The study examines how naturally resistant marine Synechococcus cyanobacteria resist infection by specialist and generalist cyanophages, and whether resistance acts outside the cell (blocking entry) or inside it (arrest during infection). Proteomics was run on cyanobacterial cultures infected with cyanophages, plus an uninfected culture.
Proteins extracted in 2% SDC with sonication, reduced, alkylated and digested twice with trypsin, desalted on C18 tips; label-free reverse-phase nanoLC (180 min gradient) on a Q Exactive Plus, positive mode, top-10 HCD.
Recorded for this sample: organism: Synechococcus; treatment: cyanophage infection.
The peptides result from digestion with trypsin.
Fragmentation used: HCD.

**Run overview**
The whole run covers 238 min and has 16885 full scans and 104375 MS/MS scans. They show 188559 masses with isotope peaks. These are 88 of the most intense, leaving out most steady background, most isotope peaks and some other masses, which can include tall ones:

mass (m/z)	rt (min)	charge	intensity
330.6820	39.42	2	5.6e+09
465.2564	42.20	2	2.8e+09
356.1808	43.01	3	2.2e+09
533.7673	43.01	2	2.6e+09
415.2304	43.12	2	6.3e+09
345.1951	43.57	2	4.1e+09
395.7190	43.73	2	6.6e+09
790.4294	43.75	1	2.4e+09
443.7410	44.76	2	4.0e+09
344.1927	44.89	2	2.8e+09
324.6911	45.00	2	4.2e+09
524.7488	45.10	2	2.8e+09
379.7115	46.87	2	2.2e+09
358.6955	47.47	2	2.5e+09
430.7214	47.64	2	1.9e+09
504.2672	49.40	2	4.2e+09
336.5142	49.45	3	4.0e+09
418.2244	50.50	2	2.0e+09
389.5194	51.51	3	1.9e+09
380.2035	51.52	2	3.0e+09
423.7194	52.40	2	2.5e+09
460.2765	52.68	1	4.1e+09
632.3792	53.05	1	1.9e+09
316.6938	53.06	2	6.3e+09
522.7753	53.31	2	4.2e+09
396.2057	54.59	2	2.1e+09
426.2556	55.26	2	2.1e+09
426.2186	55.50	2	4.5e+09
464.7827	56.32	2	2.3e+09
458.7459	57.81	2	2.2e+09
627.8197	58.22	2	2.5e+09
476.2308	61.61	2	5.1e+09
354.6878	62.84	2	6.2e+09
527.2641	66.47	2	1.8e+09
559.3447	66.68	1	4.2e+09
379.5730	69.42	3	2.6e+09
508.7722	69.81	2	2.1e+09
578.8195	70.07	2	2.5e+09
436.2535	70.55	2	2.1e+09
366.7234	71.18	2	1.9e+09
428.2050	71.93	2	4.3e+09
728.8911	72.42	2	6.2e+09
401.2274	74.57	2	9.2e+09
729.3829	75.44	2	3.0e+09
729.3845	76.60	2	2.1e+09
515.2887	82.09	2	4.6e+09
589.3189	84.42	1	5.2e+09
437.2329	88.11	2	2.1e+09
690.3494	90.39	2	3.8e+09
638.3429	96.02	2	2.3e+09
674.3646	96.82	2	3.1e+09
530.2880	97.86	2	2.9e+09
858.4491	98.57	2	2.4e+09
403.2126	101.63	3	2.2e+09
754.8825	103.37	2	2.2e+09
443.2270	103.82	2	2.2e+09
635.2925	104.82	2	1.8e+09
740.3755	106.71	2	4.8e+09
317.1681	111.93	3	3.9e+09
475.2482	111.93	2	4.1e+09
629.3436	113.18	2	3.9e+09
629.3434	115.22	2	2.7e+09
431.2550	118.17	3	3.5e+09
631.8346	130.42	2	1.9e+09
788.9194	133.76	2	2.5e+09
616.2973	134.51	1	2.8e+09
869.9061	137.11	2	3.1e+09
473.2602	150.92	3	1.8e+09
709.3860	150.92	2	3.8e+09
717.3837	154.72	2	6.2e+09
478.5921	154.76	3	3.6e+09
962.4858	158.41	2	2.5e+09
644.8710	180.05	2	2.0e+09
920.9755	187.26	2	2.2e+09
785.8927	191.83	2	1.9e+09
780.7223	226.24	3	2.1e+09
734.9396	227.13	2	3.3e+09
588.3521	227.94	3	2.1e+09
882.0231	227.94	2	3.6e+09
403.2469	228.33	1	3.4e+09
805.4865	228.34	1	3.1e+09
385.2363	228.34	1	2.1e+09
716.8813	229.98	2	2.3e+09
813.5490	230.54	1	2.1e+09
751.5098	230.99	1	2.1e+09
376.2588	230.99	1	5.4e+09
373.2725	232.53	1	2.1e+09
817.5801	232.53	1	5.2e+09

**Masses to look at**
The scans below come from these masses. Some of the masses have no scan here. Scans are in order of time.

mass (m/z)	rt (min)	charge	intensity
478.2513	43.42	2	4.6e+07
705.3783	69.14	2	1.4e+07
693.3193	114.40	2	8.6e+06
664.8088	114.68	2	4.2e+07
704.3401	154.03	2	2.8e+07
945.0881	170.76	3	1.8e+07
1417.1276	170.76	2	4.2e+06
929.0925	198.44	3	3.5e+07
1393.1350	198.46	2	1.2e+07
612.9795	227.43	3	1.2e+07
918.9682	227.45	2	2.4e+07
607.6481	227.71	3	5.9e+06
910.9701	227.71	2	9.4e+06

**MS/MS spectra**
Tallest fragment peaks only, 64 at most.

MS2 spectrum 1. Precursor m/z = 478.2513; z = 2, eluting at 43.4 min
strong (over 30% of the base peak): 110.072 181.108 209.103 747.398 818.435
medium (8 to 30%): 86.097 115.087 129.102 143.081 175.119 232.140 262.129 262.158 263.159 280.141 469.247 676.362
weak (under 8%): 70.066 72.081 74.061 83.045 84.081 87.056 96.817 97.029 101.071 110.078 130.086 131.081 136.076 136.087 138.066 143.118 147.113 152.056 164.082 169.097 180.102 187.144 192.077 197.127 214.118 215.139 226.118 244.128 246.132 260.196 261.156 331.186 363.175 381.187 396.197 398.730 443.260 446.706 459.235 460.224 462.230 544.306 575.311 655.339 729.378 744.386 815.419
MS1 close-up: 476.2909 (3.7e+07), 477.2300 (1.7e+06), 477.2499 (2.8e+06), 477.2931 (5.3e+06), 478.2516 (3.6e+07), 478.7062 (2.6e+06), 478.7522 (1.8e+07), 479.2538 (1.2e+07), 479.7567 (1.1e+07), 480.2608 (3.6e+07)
Labelled peaks: 175.119 is y1, 232.140 is y2, 462.230 is y4, 575.311 is y5, 676.362 is y6, 747.398 is y7, 818.435 is y8, 209.103 is b2, 280.141 is b3, 381.187 is b4, 262.129 is b3-18, 363.175 is b4-18, 181.108 is a2, 469.247 is precursor-18(2+), 115.087 is internal AA-28, 143.081 is internal AA, 187.144 is internal TI-28, 197.127 is internal TI-18, 215.139 is internal TI, 226.118 is internal AAT-18, 244.128 is internal AAT, 74.061 is imm. T, 86.097 is imm. L/I, 110.072 is imm. H
Top hit: HAATITEGR
Confidence: 99%

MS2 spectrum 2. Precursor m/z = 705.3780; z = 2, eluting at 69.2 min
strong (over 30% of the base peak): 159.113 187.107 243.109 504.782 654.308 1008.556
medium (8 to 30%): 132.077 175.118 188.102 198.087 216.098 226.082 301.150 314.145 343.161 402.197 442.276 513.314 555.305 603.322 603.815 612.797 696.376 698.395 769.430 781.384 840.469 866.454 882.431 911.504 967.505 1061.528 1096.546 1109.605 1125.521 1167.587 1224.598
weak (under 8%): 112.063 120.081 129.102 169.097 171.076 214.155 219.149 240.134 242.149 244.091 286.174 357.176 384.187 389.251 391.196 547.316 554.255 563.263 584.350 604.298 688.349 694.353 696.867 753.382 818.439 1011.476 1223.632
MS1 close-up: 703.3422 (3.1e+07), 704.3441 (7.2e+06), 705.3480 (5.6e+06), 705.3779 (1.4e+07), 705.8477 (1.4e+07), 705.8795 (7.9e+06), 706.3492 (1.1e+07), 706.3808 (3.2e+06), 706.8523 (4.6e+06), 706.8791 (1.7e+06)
Labelled peaks: 175.118 is y1, 442.276 is y4, 513.314 is y5, 584.350 is y6, 698.395 is y7, 769.430 is y8, 840.469 is y9, 911.504 is y10, 1008.556 is y11, 504.782 is y11(2+), 1109.605 is y12, 555.305 is y12(2+), 187.107 is b2, 301.150 is b3, 402.197 is b4, 603.322 is y13-18(2+), 603.815 is y13-17(2+), 169.097 is b2-18, 384.187 is b4-18, 694.353 is b8-18, 159.113 is a2, 696.376 is precursor-18(2+), 696.867 is precursor-17(2+), 188.102 is internal NT-28, 198.087 is internal NT-18, 216.098 is internal NT, 240.134 is internal PAA
Top hit: SVNTPAAANAAPVAR
Confidence: 99%

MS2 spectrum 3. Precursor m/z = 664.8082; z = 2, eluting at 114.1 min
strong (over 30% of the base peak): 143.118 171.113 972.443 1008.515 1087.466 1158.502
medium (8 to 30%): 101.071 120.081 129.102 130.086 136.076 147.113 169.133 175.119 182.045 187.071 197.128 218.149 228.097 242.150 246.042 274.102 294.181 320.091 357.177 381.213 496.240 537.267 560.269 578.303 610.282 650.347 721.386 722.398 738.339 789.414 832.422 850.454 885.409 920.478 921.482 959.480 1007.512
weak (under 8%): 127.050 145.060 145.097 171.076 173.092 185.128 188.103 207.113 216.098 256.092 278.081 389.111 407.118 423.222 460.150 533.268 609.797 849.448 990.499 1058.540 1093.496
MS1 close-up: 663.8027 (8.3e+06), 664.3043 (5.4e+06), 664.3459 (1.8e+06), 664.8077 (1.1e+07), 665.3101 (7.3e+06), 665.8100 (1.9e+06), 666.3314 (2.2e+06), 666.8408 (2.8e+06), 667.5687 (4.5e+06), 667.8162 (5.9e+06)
Labelled peaks: 147.113 is y1, 218.149 is y2, 381.213 is y3, 496.240 is y4, 610.282 is y5, 738.339 is y6, 885.409 is y7, 972.443 is y8, 1087.466 is y9, 1158.502 is y10, 171.113 is b2, 242.150 is b3, 357.177 is b4, 129.102 is y1-18, 130.086 is y1-17, 143.118 is a2, 185.128 is internal LA, 187.071 is internal AD, 256.092 is internal ADS-18, 274.102 is internal ADS, 101.071 is imm. Q, 120.081 is imm. F, 136.076 is imm. Y
Top hit: GLADSFQNDYAK
Confidence: 99%

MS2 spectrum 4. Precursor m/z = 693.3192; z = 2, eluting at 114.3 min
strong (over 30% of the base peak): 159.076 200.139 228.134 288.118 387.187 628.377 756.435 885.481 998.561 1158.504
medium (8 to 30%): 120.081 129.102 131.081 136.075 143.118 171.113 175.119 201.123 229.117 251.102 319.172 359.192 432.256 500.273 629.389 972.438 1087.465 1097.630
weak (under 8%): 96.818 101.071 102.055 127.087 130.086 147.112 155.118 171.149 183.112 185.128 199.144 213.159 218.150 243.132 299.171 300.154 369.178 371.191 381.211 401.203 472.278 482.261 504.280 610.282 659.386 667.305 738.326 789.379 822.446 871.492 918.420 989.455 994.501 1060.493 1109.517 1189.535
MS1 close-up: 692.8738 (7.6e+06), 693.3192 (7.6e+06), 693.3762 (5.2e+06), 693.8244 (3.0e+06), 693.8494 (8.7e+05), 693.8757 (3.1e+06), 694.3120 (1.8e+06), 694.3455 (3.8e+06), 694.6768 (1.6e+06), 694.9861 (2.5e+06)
Relative to scan 3, the neutral mass is about 57.02 Da heavier. Shared peaks include that scan's y1, y2, y3, y5, y8, y9 and y10. Shifted by that mass: scan 3's b2 to 228.134, b3 to 299.171.
Labelled peaks: 147.112 is y1, 218.150 is y2, 381.211 is y3, 610.282 is y5, 972.438 is y8, 1087.465 is y9, 1158.504 is y10, 228.134 is b2, 299.171 is b3, 129.102 is y1-18, 130.086 is y1-17, 201.123 is y2-17, 200.139 is a2, 300.154 is internal LAD, 387.187 is internal LADS, 101.071 is imm. Q, 120.081 is imm. F, 136.075 is imm. Y
Top hit: (+57.02)-GLADSFQNDYAK
Confidence: 65%

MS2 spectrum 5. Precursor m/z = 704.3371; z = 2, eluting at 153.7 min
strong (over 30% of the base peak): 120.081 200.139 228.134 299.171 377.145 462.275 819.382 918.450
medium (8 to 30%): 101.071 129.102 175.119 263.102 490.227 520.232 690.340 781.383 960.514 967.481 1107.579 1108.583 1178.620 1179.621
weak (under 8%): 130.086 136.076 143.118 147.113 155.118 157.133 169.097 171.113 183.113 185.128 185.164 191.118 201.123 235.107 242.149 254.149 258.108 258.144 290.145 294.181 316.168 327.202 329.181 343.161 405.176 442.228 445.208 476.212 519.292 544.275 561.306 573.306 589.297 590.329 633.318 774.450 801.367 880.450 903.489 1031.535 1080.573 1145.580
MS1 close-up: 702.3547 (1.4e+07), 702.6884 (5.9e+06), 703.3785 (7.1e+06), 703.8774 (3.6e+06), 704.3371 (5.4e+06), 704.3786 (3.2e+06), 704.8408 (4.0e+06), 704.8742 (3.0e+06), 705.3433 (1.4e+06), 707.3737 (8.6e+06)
Labelled peaks: 175.119 is y1, 290.145 is y2, 520.232 is y4, 633.318 is y5, 690.340 is y6, 819.382 is y7, 918.450 is y8, 1031.535 is y9, 1145.580 is y10, 263.102 is b2, 377.145 is b3, 490.227 is b4, 589.297 is b5, 801.367 is y7-18, 235.107 is a2, 561.306 is a5, 327.202 is internal NLV, 343.161 is internal DNL, 442.228 is internal DNLV, 120.081 is imm. F
Top hit: FDNLVEGLTEDR
Confidence: 90%

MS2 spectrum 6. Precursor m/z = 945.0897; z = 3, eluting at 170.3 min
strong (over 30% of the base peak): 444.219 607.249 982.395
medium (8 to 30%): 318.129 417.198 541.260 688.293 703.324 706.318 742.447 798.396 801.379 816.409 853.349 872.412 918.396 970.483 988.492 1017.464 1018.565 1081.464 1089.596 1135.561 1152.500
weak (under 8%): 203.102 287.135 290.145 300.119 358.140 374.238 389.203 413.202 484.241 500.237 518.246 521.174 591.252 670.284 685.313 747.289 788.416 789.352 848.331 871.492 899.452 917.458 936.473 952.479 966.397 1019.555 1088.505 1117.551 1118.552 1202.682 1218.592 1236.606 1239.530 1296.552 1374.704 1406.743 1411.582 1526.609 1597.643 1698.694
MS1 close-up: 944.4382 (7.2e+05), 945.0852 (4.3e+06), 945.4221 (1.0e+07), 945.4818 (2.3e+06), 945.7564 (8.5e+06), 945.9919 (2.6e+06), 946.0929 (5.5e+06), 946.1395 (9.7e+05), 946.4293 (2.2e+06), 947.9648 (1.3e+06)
Labelled peaks: 290.145 is y2, 444.219 is y4, 607.249 is y5, 706.318 is y6, 853.349 is y7, 982.395 is y8, 1081.464 is y9, 1152.500 is y10, 1239.530 is y11, 1296.552 is y12, 1411.582 is y13, 1526.609 is y14, 1597.643 is y15, 1698.694 is y16, 203.102 is b2, 318.129 is b3, 417.198 is b4, 518.246 is b5, 703.324 is b7, 816.409 is b8, 917.458 is b9, 988.492 is b10, 1135.561 is b11, 1236.606 is b12, 789.352 is y7-64, 918.396 is y8-64, 1017.464 is y9-64, 1088.505 is y10-64, 300.119 is b3-18, 500.237 is b5-18, 685.313 is b7-18, 798.396 is b8-18, 899.452 is b9-18, 970.483 is b10-18, 1117.551 is b11-18, 1218.592 is b12-18, 389.203 is a4, 788.416 is a8, 287.135 is internal TGQ, 1118.552 is b11-18 M+1
Top hit: TTDVTGQITAFTADDGSAVEM(+15.99)VM(+31.99)PGDR
Confidence: 90%

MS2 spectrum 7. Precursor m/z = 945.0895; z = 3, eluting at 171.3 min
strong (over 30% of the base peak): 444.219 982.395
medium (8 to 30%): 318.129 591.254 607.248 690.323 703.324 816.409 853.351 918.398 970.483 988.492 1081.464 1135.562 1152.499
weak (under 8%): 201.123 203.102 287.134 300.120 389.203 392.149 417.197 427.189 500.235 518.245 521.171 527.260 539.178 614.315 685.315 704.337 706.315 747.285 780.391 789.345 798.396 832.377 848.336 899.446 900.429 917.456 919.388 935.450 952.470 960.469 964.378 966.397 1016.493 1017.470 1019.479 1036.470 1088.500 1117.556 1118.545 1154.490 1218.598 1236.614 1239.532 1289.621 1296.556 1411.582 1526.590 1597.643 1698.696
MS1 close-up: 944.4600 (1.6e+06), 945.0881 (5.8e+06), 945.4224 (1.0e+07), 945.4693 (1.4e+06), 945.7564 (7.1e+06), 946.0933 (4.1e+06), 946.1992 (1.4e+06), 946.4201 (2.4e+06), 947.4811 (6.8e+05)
Same precursor as scan 6. A modification may sit on another residue here, which would move the fragments between the two sites. Recurring here: scan 6's y8, y9, y10, y11, y12, y13, y15 and y16.
Labelled peaks: 444.219 is y4, 591.254 is y5, 690.323 is y6, 853.351 is y7, 982.395 is y8, 1081.464 is y9, 1152.499 is y10, 1239.532 is y11, 1296.556 is y12, 1411.582 is y13, 1597.643 is y15, 1698.696 is y16, 203.102 is b2, 318.129 is b3, 417.197 is b4, 518.245 is b5, 703.324 is b7, 816.409 is b8, 917.456 is b9, 988.492 is b10, 1135.562 is b11, 1236.614 is b12, 527.260 is y5-64, 918.398 is y8-64, 964.378 is y8-18, 1017.470 is y9-64, 1088.500 is y10-64, 300.120 is b3-18, 500.235 is b5-18, 685.315 is b7-18, 798.396 is b8-18, 899.446 is b9-18, 900.429 is b9-17, 970.483 is b10-18, 1117.556 is b11-18, 1118.545 is b11-17, 1218.598 is b12-18, 389.203 is a4, 201.123 is internal VT, 287.134 is internal TGQ, 392.149 is internal VEM(+31.99)
Top hit: TTDVTGQITAFTADDGSAVEM(+31.99)VM(+15.99)PGDR
Confidence: 90%

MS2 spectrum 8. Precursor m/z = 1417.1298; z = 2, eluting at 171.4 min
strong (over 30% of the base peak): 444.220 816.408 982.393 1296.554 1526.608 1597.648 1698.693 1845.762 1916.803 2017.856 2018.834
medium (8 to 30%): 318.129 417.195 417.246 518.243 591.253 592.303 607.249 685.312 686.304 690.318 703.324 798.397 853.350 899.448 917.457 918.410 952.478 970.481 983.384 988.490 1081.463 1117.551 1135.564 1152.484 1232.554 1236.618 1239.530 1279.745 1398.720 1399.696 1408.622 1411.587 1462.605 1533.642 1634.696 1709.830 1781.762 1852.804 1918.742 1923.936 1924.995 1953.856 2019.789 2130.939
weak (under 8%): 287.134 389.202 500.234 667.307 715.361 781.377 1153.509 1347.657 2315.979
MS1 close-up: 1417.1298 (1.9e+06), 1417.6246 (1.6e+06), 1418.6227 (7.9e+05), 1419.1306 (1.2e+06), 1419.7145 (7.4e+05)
The same neutral mass as scan 7, in a different charge state and at about the same time. Shared peaks include scan 7's y8, y9, y10, y11, y12, y13, y15 and y16.
Labelled peaks: 444.220 is y4, 591.253 is y5, 690.318 is y6, 853.350 is y7, 982.393 is y8, 1081.463 is y9, 1152.484 is y10, 1239.530 is y11, 1296.554 is y12, 1411.587 is y13, 1526.608 is y14, 1597.648 is y15, 1698.693 is y16, 1845.762 is y17, 1916.803 is y18, 2017.856 is y19, 2130.939 is y20, 2315.979 is y22, 318.129 is b3, 417.195 is b4, 518.243 is b5, 703.324 is b7, 816.408 is b8, 917.457 is b9, 988.490 is b10, 1135.564 is b11, 1236.618 is b12, 1232.554 is y12-64, 1462.605 is y14-64, 1533.642 is y15-64, 1634.696 is y16-64, 1781.762 is y17-64, 1852.804 is y18-64, 1953.856 is y19-64, 500.234 is b5-18, 685.312 is b7-18, 686.304 is b7-17, 798.397 is b8-18, 899.448 is b9-18, 970.481 is b10-18, 1117.551 is b11-18, 389.202 is a4, 1408.622 is precursor-17(2+), 287.134 is internal TGQ
Top hit: TTDVTGQITAFTADDGSAVEM(+31.99)VM(+15.99)PGDR
Confidence: 90%

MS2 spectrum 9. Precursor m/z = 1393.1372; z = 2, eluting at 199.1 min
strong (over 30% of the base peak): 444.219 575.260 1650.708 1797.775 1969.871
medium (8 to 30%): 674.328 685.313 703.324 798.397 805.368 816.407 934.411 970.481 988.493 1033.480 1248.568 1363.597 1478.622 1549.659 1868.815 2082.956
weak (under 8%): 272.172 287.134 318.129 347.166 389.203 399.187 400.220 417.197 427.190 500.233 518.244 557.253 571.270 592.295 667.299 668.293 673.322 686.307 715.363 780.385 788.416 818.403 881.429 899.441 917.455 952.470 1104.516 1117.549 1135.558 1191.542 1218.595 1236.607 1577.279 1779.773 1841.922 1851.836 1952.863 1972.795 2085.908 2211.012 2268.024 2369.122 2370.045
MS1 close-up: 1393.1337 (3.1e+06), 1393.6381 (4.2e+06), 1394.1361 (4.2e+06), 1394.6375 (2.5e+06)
Against scan 8, this peptide measures about 47.99 Da lighter. Recurring here: that scan's b5, b7, b8, b9, b10, b11, b12 and y4. Moved by the same mass: scan 8's y7 to 805.368, y8 to 934.411, y9 to 1033.480, y10 to 1104.516, y11 to 1191.542.
Labelled peaks: 347.166 is y3, 444.219 is y4, 674.328 is y6, 805.368 is y7, 934.411 is y8, 1033.480 is y9, 1104.516 is y10, 1191.542 is y11, 1248.568 is y12, 1363.597 is y13, 1478.622 is y14, 1549.659 is y15, 1650.708 is y16, 1797.775 is y17, 1868.815 is y18, 1969.871 is y19, 2082.956 is y20, 2268.024 is y22, 318.129 is b3, 417.197 is b4, 518.244 is b5, 703.324 is b7, 816.407 is b8, 917.455 is b9, 988.493 is b10, 1135.558 is b11, 1236.607 is b12, 2211.012 is b22, 427.190 is y4-17, 1779.773 is y17-18, 399.187 is b4-18, 500.233 is b5-18, 557.253 is b6-18, 685.313 is b7-18, 798.397 is b8-18, 899.441 is b9-18, 970.481 is b10-18, 1117.549 is b11-18, 1218.595 is b12-18, 389.203 is a4, 788.416 is a8, 287.134 is internal TGQ, 400.220 is internal TGQI
Top hit: TTDVTGQITAFTADDGSAVEMVMPGDR
Confidence: 99%

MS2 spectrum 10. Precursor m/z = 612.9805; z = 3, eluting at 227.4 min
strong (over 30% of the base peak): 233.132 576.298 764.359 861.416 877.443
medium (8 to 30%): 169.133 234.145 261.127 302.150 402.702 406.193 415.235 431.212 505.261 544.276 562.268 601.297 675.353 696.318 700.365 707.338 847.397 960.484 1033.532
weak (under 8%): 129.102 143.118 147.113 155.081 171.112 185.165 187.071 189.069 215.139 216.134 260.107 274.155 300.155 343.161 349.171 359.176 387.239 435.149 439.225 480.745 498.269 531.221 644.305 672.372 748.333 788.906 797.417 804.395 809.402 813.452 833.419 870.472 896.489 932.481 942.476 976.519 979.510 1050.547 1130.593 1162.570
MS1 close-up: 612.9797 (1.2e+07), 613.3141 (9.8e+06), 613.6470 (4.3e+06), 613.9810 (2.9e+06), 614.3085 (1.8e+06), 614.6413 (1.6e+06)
Labelled peaks: 147.113 is y1, 234.145 is y2, 349.171 is y3, 406.193 is y4, 505.261 is y5, 576.298 is y6, 707.338 is y7, 764.359 is y8, 877.443 is y9, 439.225 is y9(2+), 976.519 is y10, 1033.532 is y11, 1162.570 is y12, 788.906 is y16(2+), 261.127 is b2, 562.268 is b5, 675.353 is b6, 804.395 is b7, 861.416 is b8, 960.484 is b9, 1130.593 is b11, 129.102 is y1-18, 216.134 is y2-18, 498.269 is b5-64, 797.417 is b8-64, 896.489 is b9-64, 942.476 is b9-18, 233.132 is a2, 833.419 is a8, 143.118 is internal IG-28, 155.081 is internal PG, 171.112 is internal IG, 187.071 is internal EG, 189.069 is internal GM, 260.107 is internal GMA, 300.155 is internal IEG, 302.150 is internal PGF, 343.161 is internal AVGD, 359.176 is internal GMAV, 415.235 is internal IPGF, 544.276 is internal PGFIE, 601.297 is internal PGFIEG
Top hit: M(+15.99)IPGFIEGVIGMAVGDSK
Confidence: 99%
Likely co-fragmented peptide: EIFGDDIAGLISDAFEK, 3+, precursor 613.97. Ions: 696.318 is y6, 809.402 is y7, 979.510 is y9, 1050.547 is y10

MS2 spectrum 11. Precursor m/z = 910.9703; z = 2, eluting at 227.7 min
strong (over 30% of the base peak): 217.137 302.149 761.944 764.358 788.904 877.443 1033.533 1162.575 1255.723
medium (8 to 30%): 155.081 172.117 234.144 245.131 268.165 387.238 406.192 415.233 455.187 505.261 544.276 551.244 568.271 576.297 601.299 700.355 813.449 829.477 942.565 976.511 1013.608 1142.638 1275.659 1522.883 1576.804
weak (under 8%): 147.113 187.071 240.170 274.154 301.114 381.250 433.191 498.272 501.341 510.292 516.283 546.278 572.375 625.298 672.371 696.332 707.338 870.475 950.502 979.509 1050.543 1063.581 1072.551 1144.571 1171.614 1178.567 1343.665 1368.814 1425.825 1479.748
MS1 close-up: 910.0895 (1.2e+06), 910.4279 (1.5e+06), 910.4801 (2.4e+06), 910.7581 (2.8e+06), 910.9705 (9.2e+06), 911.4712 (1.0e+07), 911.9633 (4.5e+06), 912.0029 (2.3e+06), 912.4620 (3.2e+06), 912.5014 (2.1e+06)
Relative to scan 10, this peptide measures about 15.99 Da lighter. Recurring here: scan 10's y6, y7, y8, y9, y10, y11, y12 and y16(2+). Moved by the same mass: that scan's b2 to 245.131, b5 to 546.278.
Labelled peaks: 147.113 is y1, 234.144 is y2, 406.192 is y4, 505.261 is y5, 576.297 is y6, 707.338 is y7, 764.358 is y8, 877.443 is y9, 976.511 is y10, 1033.533 is y11, 1162.575 is y12, 1275.659 is y13, 1479.748 is y15, 1576.804 is y16, 788.904 is y16(2+), 245.131 is b2, 546.278 is b5, 1144.571 is y12-18, 217.137 is a2, 155.081 is internal PG, 187.071 is internal EG, 268.165 is internal IPG, 302.149 is internal PGF, 415.233 is internal IPGF, 544.276 is internal PGFIE, 601.299 is internal PGFIEG
Top hit: MIPGFIEGVIGMAVGDSK
Confidence: 99%

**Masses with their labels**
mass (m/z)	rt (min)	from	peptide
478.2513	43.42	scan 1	HAATITEGR
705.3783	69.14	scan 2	SVNTPAAANAAPVAR
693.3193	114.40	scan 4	(+57.02)-GLADSFQNDYAK (uncertain)
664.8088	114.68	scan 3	GLADSFQNDYAK
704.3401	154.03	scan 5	FDNLVEGLTEDR
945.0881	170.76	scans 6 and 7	TTDVTGQITAFTADDGSAVEM(+15.99)VM(+31.99)PGDR
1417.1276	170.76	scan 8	TTDVTGQITAFTADDGSAVEM(+31.99)VM(+15.99)PGDR
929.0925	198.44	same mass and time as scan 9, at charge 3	TTDVTGQITAFTADDGSAVEMVMPGDR
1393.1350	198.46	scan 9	TTDVTGQITAFTADDGSAVEMVMPGDR
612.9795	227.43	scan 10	M(+15.99)IPGFIEGVIGMAVGDSK
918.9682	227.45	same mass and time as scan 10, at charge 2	M(+15.99)IPGFIEGVIGMAVGDSK
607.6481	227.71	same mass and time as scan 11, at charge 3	MIPGFIEGVIGMAVGDSK
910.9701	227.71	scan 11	MIPGFIEGVIGMAVGDSK